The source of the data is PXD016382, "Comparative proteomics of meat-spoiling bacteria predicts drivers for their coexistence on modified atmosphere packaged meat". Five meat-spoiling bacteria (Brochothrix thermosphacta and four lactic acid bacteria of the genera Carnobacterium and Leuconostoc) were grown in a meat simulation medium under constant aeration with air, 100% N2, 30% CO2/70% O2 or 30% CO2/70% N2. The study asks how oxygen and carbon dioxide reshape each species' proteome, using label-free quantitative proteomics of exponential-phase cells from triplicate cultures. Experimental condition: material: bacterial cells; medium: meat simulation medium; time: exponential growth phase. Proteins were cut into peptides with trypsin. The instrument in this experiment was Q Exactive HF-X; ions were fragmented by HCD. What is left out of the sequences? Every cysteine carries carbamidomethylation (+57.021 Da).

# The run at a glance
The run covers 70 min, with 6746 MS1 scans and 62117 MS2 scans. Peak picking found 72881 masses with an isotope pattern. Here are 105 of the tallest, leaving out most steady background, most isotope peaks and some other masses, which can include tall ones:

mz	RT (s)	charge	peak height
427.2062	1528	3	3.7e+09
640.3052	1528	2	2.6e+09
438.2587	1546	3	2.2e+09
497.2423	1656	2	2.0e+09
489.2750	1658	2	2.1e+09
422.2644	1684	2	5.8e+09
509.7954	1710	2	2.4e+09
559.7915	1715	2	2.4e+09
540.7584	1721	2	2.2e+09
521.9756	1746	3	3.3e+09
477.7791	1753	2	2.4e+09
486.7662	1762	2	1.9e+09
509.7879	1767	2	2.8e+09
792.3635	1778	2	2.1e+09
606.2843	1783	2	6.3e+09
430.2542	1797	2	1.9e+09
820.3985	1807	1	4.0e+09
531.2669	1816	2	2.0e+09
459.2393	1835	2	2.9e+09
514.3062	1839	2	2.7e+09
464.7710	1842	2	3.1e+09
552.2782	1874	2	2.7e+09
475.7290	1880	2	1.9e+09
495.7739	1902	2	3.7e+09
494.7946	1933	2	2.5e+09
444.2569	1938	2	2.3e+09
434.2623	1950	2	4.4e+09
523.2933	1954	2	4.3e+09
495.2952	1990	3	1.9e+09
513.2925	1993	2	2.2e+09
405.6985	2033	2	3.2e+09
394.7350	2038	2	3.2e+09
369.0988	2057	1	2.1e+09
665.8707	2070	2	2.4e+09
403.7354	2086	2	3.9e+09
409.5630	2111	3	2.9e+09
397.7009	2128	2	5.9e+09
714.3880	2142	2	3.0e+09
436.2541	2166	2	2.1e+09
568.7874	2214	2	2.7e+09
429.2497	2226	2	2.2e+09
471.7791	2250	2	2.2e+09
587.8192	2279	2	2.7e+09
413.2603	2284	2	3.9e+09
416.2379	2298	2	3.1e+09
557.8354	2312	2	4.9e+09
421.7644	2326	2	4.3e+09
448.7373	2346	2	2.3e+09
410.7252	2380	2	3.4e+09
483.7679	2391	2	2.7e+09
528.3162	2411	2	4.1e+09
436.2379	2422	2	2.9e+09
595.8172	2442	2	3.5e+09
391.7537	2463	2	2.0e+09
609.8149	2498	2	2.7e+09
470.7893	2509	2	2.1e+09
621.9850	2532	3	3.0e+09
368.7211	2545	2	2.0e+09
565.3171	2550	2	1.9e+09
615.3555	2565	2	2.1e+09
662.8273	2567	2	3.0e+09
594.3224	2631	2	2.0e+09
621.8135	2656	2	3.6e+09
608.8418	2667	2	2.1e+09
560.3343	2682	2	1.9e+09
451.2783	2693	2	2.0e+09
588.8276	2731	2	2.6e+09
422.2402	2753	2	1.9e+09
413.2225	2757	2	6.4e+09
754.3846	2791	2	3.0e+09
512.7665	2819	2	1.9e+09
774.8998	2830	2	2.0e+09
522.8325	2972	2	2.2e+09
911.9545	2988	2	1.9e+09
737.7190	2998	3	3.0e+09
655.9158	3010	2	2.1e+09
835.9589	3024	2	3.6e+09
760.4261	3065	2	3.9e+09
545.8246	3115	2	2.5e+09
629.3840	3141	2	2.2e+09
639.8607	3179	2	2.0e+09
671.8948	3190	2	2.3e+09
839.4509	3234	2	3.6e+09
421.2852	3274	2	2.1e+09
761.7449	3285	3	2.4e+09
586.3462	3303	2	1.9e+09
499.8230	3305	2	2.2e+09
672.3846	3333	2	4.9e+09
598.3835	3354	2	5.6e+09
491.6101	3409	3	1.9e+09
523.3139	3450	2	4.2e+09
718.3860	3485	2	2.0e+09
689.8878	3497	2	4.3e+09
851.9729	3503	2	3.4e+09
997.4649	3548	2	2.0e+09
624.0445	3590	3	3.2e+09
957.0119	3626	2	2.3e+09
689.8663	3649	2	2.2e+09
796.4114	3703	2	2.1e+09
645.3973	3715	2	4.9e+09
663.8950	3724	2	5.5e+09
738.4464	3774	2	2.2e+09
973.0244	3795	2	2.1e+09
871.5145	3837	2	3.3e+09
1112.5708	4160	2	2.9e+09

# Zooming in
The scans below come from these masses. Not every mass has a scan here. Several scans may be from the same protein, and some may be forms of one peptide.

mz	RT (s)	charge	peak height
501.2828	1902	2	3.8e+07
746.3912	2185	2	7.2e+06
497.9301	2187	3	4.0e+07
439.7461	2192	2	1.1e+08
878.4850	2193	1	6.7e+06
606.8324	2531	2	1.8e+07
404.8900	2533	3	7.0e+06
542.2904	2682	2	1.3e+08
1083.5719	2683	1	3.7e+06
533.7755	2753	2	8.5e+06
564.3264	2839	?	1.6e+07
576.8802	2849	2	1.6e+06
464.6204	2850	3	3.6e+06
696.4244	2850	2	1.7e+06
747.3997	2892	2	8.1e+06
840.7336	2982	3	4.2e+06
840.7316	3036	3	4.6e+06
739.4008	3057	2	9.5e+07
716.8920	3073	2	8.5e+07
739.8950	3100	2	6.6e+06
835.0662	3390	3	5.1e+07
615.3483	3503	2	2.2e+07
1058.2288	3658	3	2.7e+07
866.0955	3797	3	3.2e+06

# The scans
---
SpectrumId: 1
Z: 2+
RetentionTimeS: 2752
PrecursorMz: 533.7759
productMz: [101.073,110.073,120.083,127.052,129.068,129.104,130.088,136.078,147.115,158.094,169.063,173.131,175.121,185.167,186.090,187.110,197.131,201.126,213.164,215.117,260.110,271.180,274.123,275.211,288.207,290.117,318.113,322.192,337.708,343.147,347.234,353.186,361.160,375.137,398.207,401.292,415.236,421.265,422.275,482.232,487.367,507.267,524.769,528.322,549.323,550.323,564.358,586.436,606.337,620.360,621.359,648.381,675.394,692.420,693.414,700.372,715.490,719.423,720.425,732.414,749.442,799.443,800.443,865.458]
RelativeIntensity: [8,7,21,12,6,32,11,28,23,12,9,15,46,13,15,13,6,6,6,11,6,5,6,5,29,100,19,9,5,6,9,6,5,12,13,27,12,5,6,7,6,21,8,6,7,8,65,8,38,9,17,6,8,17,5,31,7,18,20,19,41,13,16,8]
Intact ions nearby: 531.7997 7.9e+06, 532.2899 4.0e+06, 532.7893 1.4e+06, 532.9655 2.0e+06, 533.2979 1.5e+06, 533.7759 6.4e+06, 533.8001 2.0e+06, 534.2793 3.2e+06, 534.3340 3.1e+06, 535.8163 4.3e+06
Proposed sequence: N[-17.0265]GYGQYLLR
Conf.: leaning, 70%
Source protein: Glucose-1-phosphate thymidylyltransferase (rfbA, A0A2R7ZXY9), if the peptide is right
Marked peaks:
290.117 → a3+
564.358 → y4+
175.121 → y1+
749.442 → y6+
288.207 → y2+
136.078 → Imm-Y
401.292 → y3+
732.414 → y6-NH3+
318.113 → b3+
692.420 → y5+
186.090 → GQ internal
158.094 → y1-NH3+
127.052 → a2+
375.137 → b4+
101.073 → Imm-Q
675.394 → y5-NH3+
524.769 → prec-H2O++
271.180 → y2-NH3+

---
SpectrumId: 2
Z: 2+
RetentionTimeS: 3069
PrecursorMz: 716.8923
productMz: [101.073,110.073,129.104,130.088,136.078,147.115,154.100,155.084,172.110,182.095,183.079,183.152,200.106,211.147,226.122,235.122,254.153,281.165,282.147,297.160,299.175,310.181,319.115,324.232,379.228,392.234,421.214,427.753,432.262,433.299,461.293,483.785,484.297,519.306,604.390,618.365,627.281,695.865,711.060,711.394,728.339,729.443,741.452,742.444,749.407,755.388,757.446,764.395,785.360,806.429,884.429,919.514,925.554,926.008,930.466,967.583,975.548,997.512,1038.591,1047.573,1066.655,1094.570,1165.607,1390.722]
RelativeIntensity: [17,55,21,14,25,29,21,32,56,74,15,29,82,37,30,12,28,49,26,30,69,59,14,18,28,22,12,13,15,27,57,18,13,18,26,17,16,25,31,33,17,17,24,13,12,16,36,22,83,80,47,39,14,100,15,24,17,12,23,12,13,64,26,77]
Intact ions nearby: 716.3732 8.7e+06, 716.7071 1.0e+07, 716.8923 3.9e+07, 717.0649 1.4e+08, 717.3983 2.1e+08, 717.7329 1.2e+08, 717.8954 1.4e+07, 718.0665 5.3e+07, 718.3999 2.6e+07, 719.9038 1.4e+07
Proposed sequence: ASLNQLGMSVGSLR
Conf.: fairly confident, 90%
Source protein: 4-hydroxy-tetrahydrodipicolinate synthase (dapA, A0A7Z8CXJ9)
Marked peaks:
806.429 → y8+
919.514 → y9+
254.153 → b3-H2O+
618.365 → y6+
101.073 → Imm-Q
432.262 → y4+
749.407 → y7+
1047.573 → y10+

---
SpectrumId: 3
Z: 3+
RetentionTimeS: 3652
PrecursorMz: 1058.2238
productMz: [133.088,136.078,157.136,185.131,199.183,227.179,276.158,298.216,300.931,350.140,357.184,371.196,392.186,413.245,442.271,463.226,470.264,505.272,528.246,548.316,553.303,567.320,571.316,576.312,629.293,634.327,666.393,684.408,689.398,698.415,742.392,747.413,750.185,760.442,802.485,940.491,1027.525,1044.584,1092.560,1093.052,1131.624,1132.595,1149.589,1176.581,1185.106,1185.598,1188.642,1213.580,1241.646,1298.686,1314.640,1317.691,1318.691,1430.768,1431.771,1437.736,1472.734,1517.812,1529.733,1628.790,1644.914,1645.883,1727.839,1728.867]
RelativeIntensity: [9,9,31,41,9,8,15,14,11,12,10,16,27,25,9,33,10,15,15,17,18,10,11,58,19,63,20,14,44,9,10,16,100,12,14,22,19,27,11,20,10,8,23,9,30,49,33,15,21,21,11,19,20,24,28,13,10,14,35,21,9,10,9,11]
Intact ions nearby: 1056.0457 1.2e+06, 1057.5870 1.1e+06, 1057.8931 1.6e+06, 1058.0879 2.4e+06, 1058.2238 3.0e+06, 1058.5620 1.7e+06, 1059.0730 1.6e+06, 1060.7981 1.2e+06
Proposed sequence: ALIDYLLAN[+0.9840]GTQGLVVGGTTGESPTLTHDEK at M+1
Conf.: tentative, 45%
Other possibilities: ALIDYLLANGTQGLVVGGTTGESPTLTHDEK at M+2 (tentative, 40%); ALIDYLLANGTQ[+0.9840]GLVVGGTTGESPTLTHDEK at M+1 (doubtful, 5%)
The 1 Da shift has two readings: isotope or deamidation.
Source protein: 4-hydroxy-tetrahydrodipicolinate synthase (dapA, A0A7Z8CXJ9)
Marked peaks (top candidate):
576.312 → b5+
1185.598 → y24++
689.398 → b6+
185.131 → b2+
1529.733 → y15+
157.136 → a2+
392.186 → IDY internal
413.245 → b4+
940.491 → y8+
1298.686 → y26++
1628.790 → y16+
1093.052 → y22++ 13C
1027.525 → y9+
629.293 → y5+
548.316 → a5+
276.158 → y2+
528.246 → y4+
505.272 → LIDY internal
1213.580 → y11+
298.216 → b3+
802.485 → b7+
1437.736 → y28++
1092.560 → y22++
1314.640 → y12+
1472.734 → y14+
742.392 → y6+
357.184 → LAN[+0.9840]G internal
136.078 → Imm-Y
1727.839 → y17+
1176.581 → y24-H2O++

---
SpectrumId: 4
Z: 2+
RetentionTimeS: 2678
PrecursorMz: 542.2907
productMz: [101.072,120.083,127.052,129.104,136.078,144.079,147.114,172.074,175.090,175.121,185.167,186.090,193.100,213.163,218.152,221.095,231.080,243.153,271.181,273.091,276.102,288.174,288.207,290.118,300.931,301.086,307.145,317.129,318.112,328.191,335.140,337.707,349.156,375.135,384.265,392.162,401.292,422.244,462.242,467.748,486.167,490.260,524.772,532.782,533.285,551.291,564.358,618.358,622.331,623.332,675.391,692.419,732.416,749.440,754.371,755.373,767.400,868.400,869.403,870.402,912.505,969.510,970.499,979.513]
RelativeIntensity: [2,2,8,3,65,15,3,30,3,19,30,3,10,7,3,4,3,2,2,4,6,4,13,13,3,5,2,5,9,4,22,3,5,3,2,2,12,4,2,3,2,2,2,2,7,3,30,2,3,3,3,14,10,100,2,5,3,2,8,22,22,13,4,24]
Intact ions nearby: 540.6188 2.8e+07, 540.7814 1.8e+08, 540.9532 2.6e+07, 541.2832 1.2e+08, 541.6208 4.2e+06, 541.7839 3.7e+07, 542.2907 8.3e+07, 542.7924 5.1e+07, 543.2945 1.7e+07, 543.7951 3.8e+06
Proposed sequence: NGYGQYLLR
Conf.: confident, 99%
Source protein: Glucose-1-phosphate thymidylyltransferase (rfbA, A0A2R7ZXY9)
Marked peaks:
749.440 → y6+
136.078 → Imm-Y
564.358 → y4+
172.074 → b2+
912.505 → y7+
335.140 → b3+
175.121 → y1+
144.079 → a2+
692.419 → y5+
288.207 → y2+
401.292 → y3+
732.416 → y6-NH3+
193.100 → GY-CO internal
318.112 → b3-NH3+
533.285 → prec-H2O++
349.156 → YGQ internal
317.129 → b3-H2O+
221.095 → GY internal
186.090 → GQ internal
375.135 → b4-NH3+
675.391 → y5-NH3+
101.072 → Imm-Q
271.181 → y2-NH3+
462.242 → GQYL internal
307.145 → a3+
392.162 → b4+
384.265 → y3-NH3+
Likely also present: IVDMAEGFAK (2+), giving y1+ 147.114, b2+ 213.163, y2+ 218.152, b3+ 328.191, y4+ 422.244, y5+ 551.291, y6+ 622.331, y8+ 868.400

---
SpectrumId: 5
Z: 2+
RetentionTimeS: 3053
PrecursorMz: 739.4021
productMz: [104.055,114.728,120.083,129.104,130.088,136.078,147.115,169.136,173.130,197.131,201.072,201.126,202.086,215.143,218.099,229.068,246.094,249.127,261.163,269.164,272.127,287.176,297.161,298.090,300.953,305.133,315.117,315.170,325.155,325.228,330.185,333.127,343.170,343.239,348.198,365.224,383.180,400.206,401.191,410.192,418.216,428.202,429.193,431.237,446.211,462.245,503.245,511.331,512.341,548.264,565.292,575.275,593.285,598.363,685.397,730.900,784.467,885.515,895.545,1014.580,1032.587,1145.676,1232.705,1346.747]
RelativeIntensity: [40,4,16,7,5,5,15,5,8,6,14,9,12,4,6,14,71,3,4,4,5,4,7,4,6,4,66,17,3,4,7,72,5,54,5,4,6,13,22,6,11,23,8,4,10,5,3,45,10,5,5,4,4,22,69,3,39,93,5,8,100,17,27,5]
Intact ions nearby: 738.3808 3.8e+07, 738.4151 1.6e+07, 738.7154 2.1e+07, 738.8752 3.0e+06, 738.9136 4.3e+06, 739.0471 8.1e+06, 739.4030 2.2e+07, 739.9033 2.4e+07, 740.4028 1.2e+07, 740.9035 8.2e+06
Proposed sequence: MNSLFTVSSPAPVK
Conf.: confident, 99%
Source protein: 4-hydroxy-tetrahydrodipicolinate synthase (dapA, A0A7Z8CXJ9)
Marked peaks:
1032.587 → y10+
885.515 → y9+
333.127 → b3+
246.094 → b2+
685.397 → y7+
315.117 → b3-H2O+
343.239 → y3+
511.331 → y5+
104.055 → Imm-M
784.467 → y8+
1232.705 → y12+
428.202 → b4-H2O+
598.363 → y6+
1145.676 → y11+
315.170 → NSL internal
120.083 → Imm-F
147.115 → y1+
229.068 → b2-NH3+
202.086 → NS internal
418.216 → a4+
446.211 → b4+
201.126 → SL internal
1014.580 → y10-H2O+
173.130 → SL-CO internal
330.185 → SLF-H2O internal
297.161 → NSL-H2O internal
129.104 → y1-H2O+
218.099 → a2+
197.131 → PV internal
130.088 → y1-NH3+
348.198 → SLF internal
272.127 → SSP internal
169.136 → PV-CO internal
1346.747 → y13+
261.163 → LF internal
365.224 → PAPV internal
593.285 → b5+
575.275 → b5-H2O+
325.228 → y3-H2O+
305.133 → a3+
249.127 → FT internal

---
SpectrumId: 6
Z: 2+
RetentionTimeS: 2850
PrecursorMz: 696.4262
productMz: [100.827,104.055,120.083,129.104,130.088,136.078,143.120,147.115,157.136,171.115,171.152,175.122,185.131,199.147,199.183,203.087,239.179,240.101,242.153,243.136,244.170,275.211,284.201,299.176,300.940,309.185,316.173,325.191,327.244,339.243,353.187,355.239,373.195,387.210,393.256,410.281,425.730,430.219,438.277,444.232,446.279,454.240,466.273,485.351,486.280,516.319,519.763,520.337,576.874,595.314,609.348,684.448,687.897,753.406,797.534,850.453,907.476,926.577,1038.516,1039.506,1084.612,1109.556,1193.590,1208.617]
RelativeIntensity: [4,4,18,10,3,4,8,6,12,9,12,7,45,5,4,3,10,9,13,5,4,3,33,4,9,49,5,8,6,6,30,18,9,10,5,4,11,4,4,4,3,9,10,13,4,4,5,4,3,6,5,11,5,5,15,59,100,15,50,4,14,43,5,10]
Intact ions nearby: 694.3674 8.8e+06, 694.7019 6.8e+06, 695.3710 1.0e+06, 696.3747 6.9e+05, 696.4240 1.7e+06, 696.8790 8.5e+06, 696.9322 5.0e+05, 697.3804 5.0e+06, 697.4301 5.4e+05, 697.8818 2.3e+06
Proposed sequence: [-18.0106]-EQLLELAQPLKK
Conf.: leaning, 75%
Source protein: Glucose-1-phosphate thymidylyltransferase (rfbA, A0A2R7ZXY9), if the peptide is right
Marked peaks:
353.187 → b3+
355.239 → QLL internal
926.577 → y8+
797.534 → y7+
485.351 → y4+
684.448 → y6+
129.104 → y1-H2O+
466.273 → b4+
240.101 → b2+
325.191 → a3+
147.115 → y1+
595.314 → b5+
339.243 → PLK internal
438.277 → a4+
520.337 → y9++
275.211 → y2+
130.088 → y1-NH3+
576.874 → y10++

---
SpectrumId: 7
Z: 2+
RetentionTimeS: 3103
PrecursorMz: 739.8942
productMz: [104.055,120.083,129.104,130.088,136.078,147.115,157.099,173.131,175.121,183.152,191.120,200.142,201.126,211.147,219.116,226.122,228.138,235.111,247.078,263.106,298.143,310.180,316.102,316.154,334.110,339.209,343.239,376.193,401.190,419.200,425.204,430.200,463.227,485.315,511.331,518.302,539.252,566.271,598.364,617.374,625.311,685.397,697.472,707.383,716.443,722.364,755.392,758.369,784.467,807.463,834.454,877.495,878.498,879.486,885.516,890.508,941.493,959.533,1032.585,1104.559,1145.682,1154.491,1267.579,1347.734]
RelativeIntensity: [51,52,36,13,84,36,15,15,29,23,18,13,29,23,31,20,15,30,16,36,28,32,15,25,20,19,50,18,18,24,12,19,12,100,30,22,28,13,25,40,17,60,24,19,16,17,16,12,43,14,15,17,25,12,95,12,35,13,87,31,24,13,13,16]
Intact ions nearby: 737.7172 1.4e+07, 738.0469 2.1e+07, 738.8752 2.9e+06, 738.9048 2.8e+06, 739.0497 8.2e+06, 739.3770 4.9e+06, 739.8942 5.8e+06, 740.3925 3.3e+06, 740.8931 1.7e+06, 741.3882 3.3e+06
Against scan 5, the neutral mass is about 0.98 Da heavier. Recurring here: scan 5's y3+, y5+, y6+, y7+, y8+, y9+, y10+ and y11+. Shifted by that mass: that scan's b2+ to 247.078, b3+ to 334.110, y13+ to 1347.734.
Proposed sequence: MN[+0.9840]SLFTVSSPAPVK
Conf.: confident, 99%
Source protein: 4-hydroxy-tetrahydrodipicolinate synthase (dapA, A0A7Z8CXJ9)
Marked peaks:
885.516 → y9+
1032.585 → y10+
685.397 → y7+
120.083 → Imm-F
104.055 → Imm-M
343.239 → y3+
784.467 → y8+
147.115 → y1+
129.104 → y1-H2O+
511.331 → y5+
298.143 → N[+0.9840]SL-H2O internal
316.154 → N[+0.9840]SL internal
598.364 → y6+
1145.682 → y11+
334.110 → b3+
1347.734 → y13+
247.078 → b2+
316.102 → b3-H2O+
130.088 → y1-NH3+
463.227 → N[+0.9840]SLF internal

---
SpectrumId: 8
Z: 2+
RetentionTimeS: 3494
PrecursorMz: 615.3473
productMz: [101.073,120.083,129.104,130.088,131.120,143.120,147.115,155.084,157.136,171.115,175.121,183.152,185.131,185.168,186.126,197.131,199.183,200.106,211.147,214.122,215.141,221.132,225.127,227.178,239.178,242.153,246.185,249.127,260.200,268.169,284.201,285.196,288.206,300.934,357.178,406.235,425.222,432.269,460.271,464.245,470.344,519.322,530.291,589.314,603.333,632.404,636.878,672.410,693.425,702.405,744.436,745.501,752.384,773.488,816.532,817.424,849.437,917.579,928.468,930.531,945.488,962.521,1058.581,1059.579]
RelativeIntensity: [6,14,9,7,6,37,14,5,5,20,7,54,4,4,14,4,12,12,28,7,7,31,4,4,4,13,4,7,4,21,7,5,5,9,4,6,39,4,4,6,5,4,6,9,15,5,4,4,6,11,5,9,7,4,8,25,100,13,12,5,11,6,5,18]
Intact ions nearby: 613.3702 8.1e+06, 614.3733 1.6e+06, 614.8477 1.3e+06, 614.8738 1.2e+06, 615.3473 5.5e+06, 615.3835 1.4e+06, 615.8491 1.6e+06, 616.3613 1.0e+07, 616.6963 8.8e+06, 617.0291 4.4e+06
Proposed sequence: GLPLPYEWVR
Conf.: confident, 98%
Source protein: Permease IIC component (CKN69_01850, A0A2R7ZYT5)
Marked peaks:
849.437 → y6+
425.222 → y6++
143.120 → a2+
268.169 → b3+
171.115 → b2+
1059.579 → y8+
945.488 → y7-NH3+
589.314 → y4+
752.384 → y5+
175.121 → y1+
530.291 → y8++
962.521 → y7+
460.271 → y3+

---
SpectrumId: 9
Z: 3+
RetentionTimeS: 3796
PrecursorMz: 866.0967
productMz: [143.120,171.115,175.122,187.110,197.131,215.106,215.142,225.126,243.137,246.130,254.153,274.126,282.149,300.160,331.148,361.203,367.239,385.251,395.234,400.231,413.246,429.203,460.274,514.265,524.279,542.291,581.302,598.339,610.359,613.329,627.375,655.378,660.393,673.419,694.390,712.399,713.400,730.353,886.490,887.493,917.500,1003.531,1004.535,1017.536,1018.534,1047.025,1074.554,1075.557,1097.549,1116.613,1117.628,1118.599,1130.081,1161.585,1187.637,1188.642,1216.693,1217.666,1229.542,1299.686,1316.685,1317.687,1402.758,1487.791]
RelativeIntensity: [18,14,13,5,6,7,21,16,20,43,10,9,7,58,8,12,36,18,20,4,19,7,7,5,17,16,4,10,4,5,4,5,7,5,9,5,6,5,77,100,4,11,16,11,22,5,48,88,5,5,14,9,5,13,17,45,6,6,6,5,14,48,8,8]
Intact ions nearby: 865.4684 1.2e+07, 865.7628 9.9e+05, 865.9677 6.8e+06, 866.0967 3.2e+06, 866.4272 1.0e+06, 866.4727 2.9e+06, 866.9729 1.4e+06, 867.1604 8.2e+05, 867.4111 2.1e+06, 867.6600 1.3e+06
Proposed sequence: CIGATGIISVASHVLGNEM[+15.9949]AEMYR at M+1
Conf.: tentative, 40%
Other possibilities: CIGATGIISVASHVLGNEMAEM[+15.9949]YR at M+1 (doubtful, 25%)
Localization is not certain.
Source protein: 4-hydroxy-tetrahydrodipicolinate synthase (dapA, A0A7Z8CXJ9), if the peptide is right
Marked peaks (top candidate):
246.130 → a2+
1161.585 → y22++
175.122 → y1+
274.126 → b2+
331.148 → b3+
1229.542 → y10+
1047.025 → y19++
1097.549 → y20++

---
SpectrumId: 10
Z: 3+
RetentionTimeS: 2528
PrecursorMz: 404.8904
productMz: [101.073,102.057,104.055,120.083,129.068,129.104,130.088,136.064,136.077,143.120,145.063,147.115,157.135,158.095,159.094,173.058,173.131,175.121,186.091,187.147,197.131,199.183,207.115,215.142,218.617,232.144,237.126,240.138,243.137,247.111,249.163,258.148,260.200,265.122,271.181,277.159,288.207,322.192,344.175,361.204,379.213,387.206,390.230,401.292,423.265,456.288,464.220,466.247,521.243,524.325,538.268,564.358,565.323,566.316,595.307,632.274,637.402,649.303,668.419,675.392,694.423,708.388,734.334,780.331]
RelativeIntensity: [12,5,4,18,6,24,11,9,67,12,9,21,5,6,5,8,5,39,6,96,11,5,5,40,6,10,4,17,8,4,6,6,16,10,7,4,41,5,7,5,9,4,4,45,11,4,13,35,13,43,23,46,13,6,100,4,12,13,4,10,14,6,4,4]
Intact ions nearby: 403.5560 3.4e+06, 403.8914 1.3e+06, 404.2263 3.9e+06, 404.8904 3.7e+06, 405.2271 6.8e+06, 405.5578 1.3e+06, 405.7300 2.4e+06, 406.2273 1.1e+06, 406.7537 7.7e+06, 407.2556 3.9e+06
Against scan 4, the neutral mass is about 129.08 Da heavier. Shared peaks include scan 4's y1+, y2+, y3+ and y4+. Shifted by that mass: scan 4's b3+ to 464.220 (b4+ here), b4+ to 521.243 (b5+ here).
Proposed sequence: KN[+0.9840]GYGQYLLR
Conf.: confident, 98%
Source protein: Glucose-1-phosphate thymidylyltransferase (rfbA, A0A2R7ZXY9)
Marked peaks:
136.077 → Imm-Y
564.358 → y4+
401.292 → y3+
288.207 → y2+
175.121 → y1+
649.303 → b6+
464.220 → b4+
521.243 → b5+
101.073 → Imm-Q
675.392 → y5-NH3+
271.181 → y2-NH3+
158.095 → y1-NH3+
632.274 → b6-NH3+

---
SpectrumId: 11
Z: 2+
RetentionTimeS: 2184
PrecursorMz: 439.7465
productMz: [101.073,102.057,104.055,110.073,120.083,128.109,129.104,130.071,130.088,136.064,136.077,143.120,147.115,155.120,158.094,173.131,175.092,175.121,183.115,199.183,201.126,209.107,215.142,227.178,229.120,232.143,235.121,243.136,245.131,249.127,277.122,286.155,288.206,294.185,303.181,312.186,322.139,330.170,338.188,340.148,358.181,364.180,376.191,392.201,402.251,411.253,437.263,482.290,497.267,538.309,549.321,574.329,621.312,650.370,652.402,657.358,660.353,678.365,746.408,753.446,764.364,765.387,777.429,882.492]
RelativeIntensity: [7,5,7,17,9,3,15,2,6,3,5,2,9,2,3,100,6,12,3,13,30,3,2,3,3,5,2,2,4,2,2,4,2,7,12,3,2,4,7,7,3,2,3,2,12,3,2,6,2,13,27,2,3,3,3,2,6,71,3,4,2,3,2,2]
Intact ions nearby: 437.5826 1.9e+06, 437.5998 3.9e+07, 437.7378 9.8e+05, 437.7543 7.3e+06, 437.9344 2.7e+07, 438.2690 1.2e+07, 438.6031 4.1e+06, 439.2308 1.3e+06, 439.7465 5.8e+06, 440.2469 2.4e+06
Proposed sequence: TVEFVAGR
Conf.: confident, 99%
Source protein: 4-hydroxy-tetrahydrodipicolinate synthase (dapA, A0A7Z8CXJ9)
Marked peaks:
173.131 → a2+
678.365 → y6+
201.126 → b2+
549.321 → y5+
402.251 → y4+
303.181 → y3+
175.121 → y1+
120.083 → Imm-F
660.353 → y6-H2O+
232.143 → y2+
102.057 → Imm-E
330.170 → b3+
286.155 → y3-NH3+
229.120 → VE internal
183.115 → b2-H2O+
158.094 → y1-NH3+
358.181 → VEF-H2O internal
376.191 → VEF internal
277.122 → EF internal
249.127 → EF-CO internal
777.429 → y7+

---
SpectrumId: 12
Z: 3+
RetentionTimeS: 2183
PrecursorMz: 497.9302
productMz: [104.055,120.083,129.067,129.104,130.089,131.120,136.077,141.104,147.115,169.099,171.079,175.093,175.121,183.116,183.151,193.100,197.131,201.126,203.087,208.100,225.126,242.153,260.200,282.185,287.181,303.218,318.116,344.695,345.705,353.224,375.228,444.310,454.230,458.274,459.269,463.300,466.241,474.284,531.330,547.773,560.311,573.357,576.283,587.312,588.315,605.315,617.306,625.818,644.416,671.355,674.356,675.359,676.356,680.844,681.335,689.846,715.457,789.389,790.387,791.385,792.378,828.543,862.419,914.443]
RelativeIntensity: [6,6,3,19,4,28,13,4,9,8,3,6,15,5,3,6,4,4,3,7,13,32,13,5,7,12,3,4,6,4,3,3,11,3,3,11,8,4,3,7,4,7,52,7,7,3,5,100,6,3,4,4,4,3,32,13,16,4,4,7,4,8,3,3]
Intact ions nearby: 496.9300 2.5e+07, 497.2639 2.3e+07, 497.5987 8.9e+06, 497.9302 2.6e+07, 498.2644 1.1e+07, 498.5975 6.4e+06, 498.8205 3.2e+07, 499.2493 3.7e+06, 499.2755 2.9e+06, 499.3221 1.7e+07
Proposed sequence: LQVGYNEDEIRR
Conf.: tentative, 50%
Other possibilities: IQVGYNEDEIRR (tentative, 50%)
I/L variants: identical fragment masses.
Source protein: Global transcriptional regulator Spx (spxA, A0AAW8RDK2)
Marked peaks (top candidate):
625.818 → y10++
576.283 → y9++
242.153 → b2+
681.335 → y11-NH3++
175.121 → y1+
136.077 → Imm-Y
689.846 → y11++
225.126 → b2-NH3+
466.241 → y7++
287.181 → y4++
547.773 → y8++
573.357 → y4+
617.306 → y10-NH3++
344.695 → y5++
675.359 → b6+
444.310 → y3+
680.844 → y11-H2O++
671.355 → y5-NH3+
914.443 → y7-NH3+
Likely also present: TDKIEIDNNADLK (3+), giving y1+ 147.115, y2+ 260.200, y3+ 375.228, y5+ 560.311, b5+ 587.312, y6+ 674.356, y7+ 789.389

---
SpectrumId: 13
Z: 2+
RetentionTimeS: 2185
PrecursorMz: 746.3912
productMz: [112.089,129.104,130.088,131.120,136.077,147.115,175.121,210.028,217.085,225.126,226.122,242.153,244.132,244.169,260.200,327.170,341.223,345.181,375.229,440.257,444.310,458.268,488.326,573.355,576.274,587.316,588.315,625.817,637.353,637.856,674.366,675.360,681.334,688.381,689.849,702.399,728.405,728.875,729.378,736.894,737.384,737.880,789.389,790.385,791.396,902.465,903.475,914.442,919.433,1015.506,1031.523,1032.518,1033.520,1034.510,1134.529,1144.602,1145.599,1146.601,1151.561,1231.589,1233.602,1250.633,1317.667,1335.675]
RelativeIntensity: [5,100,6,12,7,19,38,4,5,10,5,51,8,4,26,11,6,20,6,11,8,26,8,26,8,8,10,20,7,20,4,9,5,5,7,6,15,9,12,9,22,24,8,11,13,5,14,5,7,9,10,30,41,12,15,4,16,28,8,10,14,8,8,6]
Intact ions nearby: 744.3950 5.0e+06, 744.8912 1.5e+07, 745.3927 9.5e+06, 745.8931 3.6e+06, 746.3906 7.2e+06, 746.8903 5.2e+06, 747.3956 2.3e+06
Proposed sequence: LQVGYNEDEIRR
Conf.: tentative, 50%
Other possibilities: IQVGYNEDEIRR (tentative, 50%)
I/L variants: identical fragment masses.
Source protein: Global transcriptional regulator Spx (spxA, A0AAW8RDK2)
Marked peaks (top candidate):
242.153 → b2+
175.121 → y1+
573.355 → y4+
737.880 → prec-NH3++
737.384 → prec-H2O++
625.817 → y10++
1134.529 → y9-NH3+
1233.602 → y10-NH3+
225.126 → b2-NH3+
675.360 → b6+
444.310 → y3+
1151.561 → y9+
1250.633 → y10+
1317.667 → b11+
689.849 → y11++
136.077 → Imm-Y
919.433 → b8+
341.223 → b3+
688.381 → y5+
914.442 → y7-NH3+
681.334 → y11-NH3++
112.089 → Imm-R-NH3
Likely also present: TDKIEIDNNADLK (2+), giving y1+ 147.115, b2+ 217.085, y2+ 260.200, b3+ 345.181, y3+ 375.229, b4+ 458.268, b5+ 587.316, y7+ 789.389, y8+ 902.465, y10+ 1144.602

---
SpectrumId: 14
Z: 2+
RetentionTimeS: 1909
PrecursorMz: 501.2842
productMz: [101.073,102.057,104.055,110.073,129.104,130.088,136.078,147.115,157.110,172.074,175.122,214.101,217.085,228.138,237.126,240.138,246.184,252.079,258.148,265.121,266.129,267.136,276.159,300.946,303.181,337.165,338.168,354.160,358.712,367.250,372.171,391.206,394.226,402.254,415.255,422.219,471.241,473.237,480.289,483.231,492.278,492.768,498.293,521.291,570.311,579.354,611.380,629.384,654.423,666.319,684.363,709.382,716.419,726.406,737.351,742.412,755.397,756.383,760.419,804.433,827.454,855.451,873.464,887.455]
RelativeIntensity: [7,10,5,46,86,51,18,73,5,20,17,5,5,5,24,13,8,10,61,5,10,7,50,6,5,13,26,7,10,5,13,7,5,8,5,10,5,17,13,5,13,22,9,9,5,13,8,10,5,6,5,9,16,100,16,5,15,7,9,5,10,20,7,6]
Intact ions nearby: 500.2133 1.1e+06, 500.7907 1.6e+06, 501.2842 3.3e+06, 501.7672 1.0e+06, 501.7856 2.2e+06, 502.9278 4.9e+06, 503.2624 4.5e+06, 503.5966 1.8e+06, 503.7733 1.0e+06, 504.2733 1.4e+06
Proposed sequence: RPIMLDEK
Conf.: confident, 99%
Source protein: Global transcriptional regulator Spx (spxA, A0AAW8RDK2)
Marked peaks:
726.406 → b6+
129.104 → y1-H2O+
147.115 → y1+
258.148 → y2-H2O+
130.088 → y1-NH3+
276.159 → y2+
492.768 → prec-NH3++
855.451 → b7+
492.278 → prec-H2O++
102.057 → Imm-E
827.454 → a7+
498.293 → b4+
709.382 → b6-NH3+
611.380 → b5+
367.250 → b3+
104.055 → Imm-M

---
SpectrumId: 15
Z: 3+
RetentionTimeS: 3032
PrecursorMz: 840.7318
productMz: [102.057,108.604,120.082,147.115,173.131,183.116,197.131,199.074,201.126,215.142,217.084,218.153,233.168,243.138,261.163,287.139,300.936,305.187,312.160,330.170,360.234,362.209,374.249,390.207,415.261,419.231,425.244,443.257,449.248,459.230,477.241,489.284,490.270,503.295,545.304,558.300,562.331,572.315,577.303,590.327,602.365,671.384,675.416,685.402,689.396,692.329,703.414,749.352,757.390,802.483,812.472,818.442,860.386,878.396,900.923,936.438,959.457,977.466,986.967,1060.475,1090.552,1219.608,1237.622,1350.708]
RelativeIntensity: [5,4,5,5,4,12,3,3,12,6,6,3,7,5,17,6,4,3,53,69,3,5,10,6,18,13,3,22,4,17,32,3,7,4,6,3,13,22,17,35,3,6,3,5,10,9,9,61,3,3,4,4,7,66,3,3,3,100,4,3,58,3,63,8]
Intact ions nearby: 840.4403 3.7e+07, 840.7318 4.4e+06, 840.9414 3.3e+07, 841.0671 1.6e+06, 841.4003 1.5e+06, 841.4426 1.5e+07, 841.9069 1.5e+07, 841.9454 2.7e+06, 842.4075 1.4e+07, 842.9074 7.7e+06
Proposed sequence: TANIM[+15.9949]TAMVTPFDDRGDIDYEK at M+1
Conf.: tentative, 50%
Source protein: 4-hydroxy-tetrahydrodipicolinate synthase (dapA, A0A7Z8CXJ9), if the peptide is right
Marked peaks:
287.139 → b3+
147.115 → y1+
102.057 → Imm-E
120.082 → Imm-F
986.967 → y17++
1060.475 → y18++
936.438 → y16++
900.923 → y15++

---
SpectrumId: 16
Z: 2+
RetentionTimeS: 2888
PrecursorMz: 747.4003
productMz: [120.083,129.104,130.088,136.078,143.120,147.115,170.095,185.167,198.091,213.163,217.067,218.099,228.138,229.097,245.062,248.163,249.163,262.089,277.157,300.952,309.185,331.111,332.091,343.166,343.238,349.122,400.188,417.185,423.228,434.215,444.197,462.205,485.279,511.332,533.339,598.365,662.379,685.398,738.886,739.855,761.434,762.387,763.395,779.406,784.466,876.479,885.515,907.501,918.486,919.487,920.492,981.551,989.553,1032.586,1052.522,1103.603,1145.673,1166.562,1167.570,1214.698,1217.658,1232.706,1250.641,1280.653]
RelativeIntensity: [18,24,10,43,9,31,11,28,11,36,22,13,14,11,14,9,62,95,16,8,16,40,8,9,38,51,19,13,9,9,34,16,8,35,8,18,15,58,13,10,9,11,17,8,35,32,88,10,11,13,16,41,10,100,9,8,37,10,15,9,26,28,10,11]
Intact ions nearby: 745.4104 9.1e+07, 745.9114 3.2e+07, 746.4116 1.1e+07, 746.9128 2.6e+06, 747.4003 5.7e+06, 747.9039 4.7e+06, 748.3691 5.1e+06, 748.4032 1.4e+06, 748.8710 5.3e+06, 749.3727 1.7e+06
Compared with scan 5, this peptide measures about 16.00 Da heavier. Recurring here: that scan's y5+, y6+, y7+, y8+, y9+, y10+, y11+ and y12+. Shifted by that mass: scan 5's b2+ to 262.089, b3+ to 349.122, b4+ to 462.205.
Proposed sequence: M[+15.9949]NSLFTVSSPAPVK
Conf.: confident, 99%
Source protein: 4-hydroxy-tetrahydrodipicolinate synthase (dapA, A0A7Z8CXJ9)
Marked peaks:
1032.586 → y10+
262.089 → b2+
885.515 → y9+
685.398 → y7+
349.122 → b3+
331.111 → b3-H2O+
343.238 → y3+
1145.673 → y11+
511.332 → y5+
784.466 → y8+
444.197 → b4-H2O+
147.115 → y1+
1232.706 → y12+
129.104 → y1-H2O+
120.083 → Imm-F
598.365 → y6+
462.205 → b4+
245.062 → b2-NH3+
738.886 → prec-NH3++
198.091 → b2-CH4SO+
130.088 → y1-NH3+
343.166 → SSPA internal
434.215 → a4+
1214.698 → y12-H2O+
Likely also present: NMDDLKNELFEK (2+), giving y3+ 423.228, y6+ 779.406, y7+ 907.501, y10+ 1250.641

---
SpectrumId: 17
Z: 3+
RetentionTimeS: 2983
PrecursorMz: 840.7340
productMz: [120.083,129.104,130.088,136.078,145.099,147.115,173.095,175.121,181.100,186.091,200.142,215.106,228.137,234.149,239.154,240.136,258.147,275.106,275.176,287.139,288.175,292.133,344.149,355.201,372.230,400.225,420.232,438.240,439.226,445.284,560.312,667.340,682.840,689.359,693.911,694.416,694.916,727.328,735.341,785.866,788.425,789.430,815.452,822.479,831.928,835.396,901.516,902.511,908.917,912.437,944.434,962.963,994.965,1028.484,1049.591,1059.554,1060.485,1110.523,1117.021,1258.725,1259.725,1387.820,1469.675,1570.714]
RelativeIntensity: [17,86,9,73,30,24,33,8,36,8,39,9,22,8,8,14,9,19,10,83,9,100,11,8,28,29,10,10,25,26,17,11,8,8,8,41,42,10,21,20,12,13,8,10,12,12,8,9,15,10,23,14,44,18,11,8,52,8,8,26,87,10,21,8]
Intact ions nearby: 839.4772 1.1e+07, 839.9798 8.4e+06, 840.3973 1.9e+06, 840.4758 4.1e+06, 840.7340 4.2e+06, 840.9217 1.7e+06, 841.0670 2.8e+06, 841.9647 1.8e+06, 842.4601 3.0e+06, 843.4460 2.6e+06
Proposed sequence: TANIMTAM[+15.9949]VTPFDDRGDIDYEK at M+1
Conf.: confident, 99%
Source protein: 4-hydroxy-tetrahydrodipicolinate synthase (dapA, A0A7Z8CXJ9)
Marked peaks:
129.104 → y1-H2O+
287.139 → b3+
136.078 → Imm-Y
1060.485 → y18++
994.965 → y17++
200.142 → NI-CO internal
173.095 → b2+
145.099 → a2+
400.225 → b4+
372.230 → a4+
439.226 → y3+
147.115 → y1+
944.434 → y16++
228.137 → NI internal
735.341 → y12++
1469.675 → y12+
785.866 → y13++
1028.484 → y18-CH4SO++
120.083 → Imm-F
908.917 → y15++
962.963 → y17-CH4SO++
835.396 → y14++
667.340 → y5+
344.149 → DID internal
912.437 → y16-CH4SO++
130.088 → y1-NH3+
258.147 → y2-H2O+
1570.714 → y13+
1110.523 → y9+
1117.021 → y19++
186.091 → AN internal

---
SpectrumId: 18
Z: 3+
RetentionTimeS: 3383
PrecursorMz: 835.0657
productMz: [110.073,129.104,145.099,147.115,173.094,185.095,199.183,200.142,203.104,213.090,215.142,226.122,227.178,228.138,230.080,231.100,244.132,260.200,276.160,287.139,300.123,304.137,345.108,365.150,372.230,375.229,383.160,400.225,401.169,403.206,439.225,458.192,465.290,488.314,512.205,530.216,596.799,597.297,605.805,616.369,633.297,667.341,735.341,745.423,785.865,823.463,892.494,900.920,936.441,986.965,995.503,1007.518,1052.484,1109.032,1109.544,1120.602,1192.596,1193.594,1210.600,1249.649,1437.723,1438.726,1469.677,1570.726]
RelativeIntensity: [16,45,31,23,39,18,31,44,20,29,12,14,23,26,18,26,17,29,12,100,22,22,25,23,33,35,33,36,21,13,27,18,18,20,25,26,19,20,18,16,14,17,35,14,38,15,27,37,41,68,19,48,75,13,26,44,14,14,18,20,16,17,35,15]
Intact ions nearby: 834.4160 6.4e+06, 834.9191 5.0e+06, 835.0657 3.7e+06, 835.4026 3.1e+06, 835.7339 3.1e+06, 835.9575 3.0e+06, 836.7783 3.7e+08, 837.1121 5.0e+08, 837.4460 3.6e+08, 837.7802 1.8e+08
Proposed sequence: TANIMTAMVTPFDDRGDIDYEK
Conf.: confident, 99%
Source protein: 4-hydroxy-tetrahydrodipicolinate synthase (dapA, A0A7Z8CXJ9)
Marked peaks:
287.139 → b3+
1052.484 → y18++
986.965 → y17++
129.104 → y1-H2O+
936.441 → y16++
173.094 → b2+
785.865 → y13++
900.920 → y15++
400.225 → b4+
1469.677 → y12+
735.341 → y12++
372.230 → a4+
145.099 → a2+
439.225 → y3+
147.115 → y1+
304.137 → MTA internal
401.169 → GDID internal
995.503 → y8+
667.341 → y5+
1570.726 → y13+
403.206 → TAMV internal
1109.032 → y19++
276.160 → y2+
Likely also present: ETSTELDFEQIDKL (2+), giving b2+ 231.100, y2+ 260.200, y3+ 375.229, y4+ 488.314, y6+ 745.423, y7+ 892.494, y8+ 1007.518, y9+ 1120.602, y10+ 1249.649, y12+ 1437.723

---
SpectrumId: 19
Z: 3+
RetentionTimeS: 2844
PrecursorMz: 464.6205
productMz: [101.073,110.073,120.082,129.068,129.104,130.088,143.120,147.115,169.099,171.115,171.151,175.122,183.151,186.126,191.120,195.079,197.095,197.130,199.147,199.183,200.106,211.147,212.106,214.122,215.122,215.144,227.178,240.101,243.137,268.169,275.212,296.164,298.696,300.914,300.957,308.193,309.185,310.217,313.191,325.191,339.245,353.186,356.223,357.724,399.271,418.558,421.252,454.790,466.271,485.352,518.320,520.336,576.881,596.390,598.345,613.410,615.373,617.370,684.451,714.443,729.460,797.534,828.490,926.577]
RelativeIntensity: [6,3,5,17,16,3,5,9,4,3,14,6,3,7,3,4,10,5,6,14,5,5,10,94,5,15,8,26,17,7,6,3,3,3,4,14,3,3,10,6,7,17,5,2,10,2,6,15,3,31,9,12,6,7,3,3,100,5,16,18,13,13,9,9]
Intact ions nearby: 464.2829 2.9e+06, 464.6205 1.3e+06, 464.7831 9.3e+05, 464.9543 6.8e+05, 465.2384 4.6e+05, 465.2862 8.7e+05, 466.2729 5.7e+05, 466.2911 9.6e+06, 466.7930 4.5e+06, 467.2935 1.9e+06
Proposed sequence: [-18.0106]-EQLLELAQPLKK
Conf.: leaning, 75%
Source protein: Glucose-1-phosphate thymidylyltransferase (rfbA, A0A2R7ZXY9), if the peptide is right
Marked peaks:
485.352 → y4+
240.101 → b2+
353.186 → b3+
684.451 → y6+
129.104 → y1-H2O+
454.790 → y8-H2O++
797.534 → y7+
520.336 → y9++
313.191 → LAQ internal
212.106 → a2+
399.271 → y7++
147.115 → y1+
926.577 → y8+
339.245 → PLK internal
596.390 → y5-NH3+
101.073 → Imm-Q
325.191 → a3+
275.212 → y2+
576.881 → y10++
356.223 → LLE internal
130.088 → y1-NH3+
613.410 → y5+
466.271 → b4+
298.696 → y5-NH3++

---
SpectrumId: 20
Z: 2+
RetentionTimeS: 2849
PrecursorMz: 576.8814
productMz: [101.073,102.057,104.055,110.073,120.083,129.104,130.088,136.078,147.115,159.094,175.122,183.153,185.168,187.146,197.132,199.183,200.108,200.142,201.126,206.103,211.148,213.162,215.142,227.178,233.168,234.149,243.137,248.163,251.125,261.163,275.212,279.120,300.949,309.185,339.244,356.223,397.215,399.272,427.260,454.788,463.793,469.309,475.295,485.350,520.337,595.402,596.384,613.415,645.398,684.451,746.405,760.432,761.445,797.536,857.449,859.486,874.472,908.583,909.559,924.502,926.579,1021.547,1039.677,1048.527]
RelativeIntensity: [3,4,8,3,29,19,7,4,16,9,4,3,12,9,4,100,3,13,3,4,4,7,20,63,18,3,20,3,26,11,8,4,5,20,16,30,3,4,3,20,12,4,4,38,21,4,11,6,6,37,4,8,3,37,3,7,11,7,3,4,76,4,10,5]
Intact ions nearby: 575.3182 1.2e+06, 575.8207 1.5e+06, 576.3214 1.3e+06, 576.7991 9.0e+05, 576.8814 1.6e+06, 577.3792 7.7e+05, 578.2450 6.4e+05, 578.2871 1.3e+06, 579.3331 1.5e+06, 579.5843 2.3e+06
Proposed sequence: LLELAQPLKK
Conf.: confident, 99%
Source protein: Glucose-1-phosphate thymidylyltransferase (rfbA, A0A2R7ZXY9)
Marked peaks:
199.183 → a2+
926.579 → y8+
227.178 → b2+
485.350 → y4+
797.536 → y7+
684.451 → y6+
356.223 → b3+
520.337 → y9++
215.142 → LE-CO internal
243.137 → LE internal
454.788 → y8-H2O++
129.104 → y1-H2O+
147.115 → y1+
339.244 → PLK internal
463.793 → y8++
596.384 → y5-NH3+
275.212 → y2+
130.088 → y1-NH3+
613.415 → y5+
211.148 → PL internal
399.272 → y7++
102.057 → Imm-E
469.309 → b4+
101.073 → Imm-Q
909.559 → y8-NH3+
183.153 → PL-CO internal
427.260 → LELA internal
200.108 → AQ internal

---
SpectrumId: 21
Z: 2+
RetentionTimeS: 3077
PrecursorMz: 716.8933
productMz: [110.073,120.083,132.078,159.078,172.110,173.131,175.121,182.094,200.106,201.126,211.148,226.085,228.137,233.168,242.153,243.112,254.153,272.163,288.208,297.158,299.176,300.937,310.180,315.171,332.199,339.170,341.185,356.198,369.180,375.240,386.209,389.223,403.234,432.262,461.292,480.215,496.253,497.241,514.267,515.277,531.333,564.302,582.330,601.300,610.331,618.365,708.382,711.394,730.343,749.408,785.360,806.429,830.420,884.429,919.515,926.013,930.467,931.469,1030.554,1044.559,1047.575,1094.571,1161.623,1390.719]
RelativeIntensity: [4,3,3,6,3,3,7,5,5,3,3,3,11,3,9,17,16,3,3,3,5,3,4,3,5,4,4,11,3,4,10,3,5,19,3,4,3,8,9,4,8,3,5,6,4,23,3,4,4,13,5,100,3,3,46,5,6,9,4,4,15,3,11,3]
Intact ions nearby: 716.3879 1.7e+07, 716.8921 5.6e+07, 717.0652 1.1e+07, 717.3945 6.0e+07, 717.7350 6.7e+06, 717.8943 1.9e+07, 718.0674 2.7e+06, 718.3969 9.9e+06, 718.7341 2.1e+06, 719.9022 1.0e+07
Same precursor as scan 2 and at about the same time. Shared peaks include scan 2's y4+, y6+, y7+, y8+, y9+ and y10+.
Proposed sequence: ASLNQLGMSVGSLR
Conf.: confident, 99%
Source protein: 4-hydroxy-tetrahydrodipicolinate synthase (dapA, A0A7Z8CXJ9)
Marked peaks:
806.429 → y8+
919.515 → y9+
618.365 → y6+
432.262 → y4+
243.112 → NQ internal
254.153 → b3-H2O+
1047.575 → y10+
749.408 → y7+
356.198 → LNQ internal
1161.623 → y11+
228.137 → LN internal
386.209 → b4+
514.267 → b5+
242.153 → QL internal
531.333 → y5+
497.241 → b5-NH3+
175.121 → y1+
159.078 → b2+
299.176 → QLG internal
1030.554 → y10-NH3+
610.331 → b6-NH3+
375.240 → y3+
272.163 → b3+
173.131 → SL-CO internal
496.253 → b5-H2O+
201.126 → SL internal
297.158 → SLN-H2O internal
288.208 → y2+
315.171 → SLN internal
369.180 → b4-NH3+
708.382 → prec-NH3++

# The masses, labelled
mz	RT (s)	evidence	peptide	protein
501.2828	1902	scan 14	RPIMLDEK	spxA
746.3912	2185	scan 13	LQVGYNEDEIRR (I or L uncertain)	spxA
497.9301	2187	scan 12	LQVGYNEDEIRR (I or L uncertain)	spxA
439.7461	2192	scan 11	TVEFVAGR	dapA
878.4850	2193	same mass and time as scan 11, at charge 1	TVEFVAGR	dapA
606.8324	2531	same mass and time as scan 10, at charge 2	KN[+0.9840]GYGQYLLR	rfbA
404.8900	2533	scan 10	KN[+0.9840]GYGQYLLR	rfbA
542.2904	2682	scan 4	NGYGQYLLR	rfbA
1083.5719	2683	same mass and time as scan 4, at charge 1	NGYGQYLLR	rfbA
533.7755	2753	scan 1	N[-17.0265]GYGQYLLR (uncertain)	rfbA, if the peptide is right
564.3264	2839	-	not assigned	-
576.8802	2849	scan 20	LLELAQPLKK	rfbA
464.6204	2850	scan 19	[-18.0106]-EQLLELAQPLKK (uncertain)	rfbA, if the peptide is right
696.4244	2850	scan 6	[-18.0106]-EQLLELAQPLKK (uncertain)	rfbA, if the peptide is right
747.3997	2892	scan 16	M[+15.9949]NSLFTVSSPAPVK	dapA
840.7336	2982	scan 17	TANIMTAM[+15.9949]VTPFDDRGDIDYEK at M+1	dapA
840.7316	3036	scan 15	TANIM[+15.9949]TAMVTPFDDRGDIDYEK at M+1 (only a guess)	dapA, if the peptide is right
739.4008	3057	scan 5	MNSLFTVSSPAPVK	dapA
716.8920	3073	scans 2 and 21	ASLNQLGMSVGSLR	dapA
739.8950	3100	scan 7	MN[+0.9840]SLFTVSSPAPVK	dapA
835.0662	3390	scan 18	TANIMTAMVTPFDDRGDIDYEK	dapA
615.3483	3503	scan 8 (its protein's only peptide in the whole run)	GLPLPYEWVR	Permease IIC component (A0A2R7ZYT5) (rests on one peptide)
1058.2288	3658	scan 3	ALIDYLLAN[+0.9840]GTQGLVVGGTTGESPTLTHDEK at M+1 (uncertain)	dapA
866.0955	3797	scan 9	CIGATGIISVASHVLGNEM[+15.9949]AEMYR at M+1 (only a guess)	dapA, if the peptide is right

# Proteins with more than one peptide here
- Scans 2, 3, 5, 7, 11, 16, 17, 18 and 21: 5 peptides of 4-hydroxy-tetrahydrodipicolinate synthase (dapA, A0A7Z8CXJ9). These scans cover residues 5-26, 29-59, 66-73 and 243-270 of its 290 residues. Scans 9 and 15 may belong here too.
- Scans 4, 10 and 20: 3 peptides of Glucose-1-phosphate thymidylyltransferase (rfbA, A0A2R7ZXY9). These scans cover residues 266-284 of its 290 residues. Scans 1, 6 and 19 may belong here too.
- Scans 12, 13 and 14: 2 peptides of Global transcriptional regulator Spx (spxA, A0AAW8RDK2). These scans cover residues 92-99 and 101-112 of its 132 residues.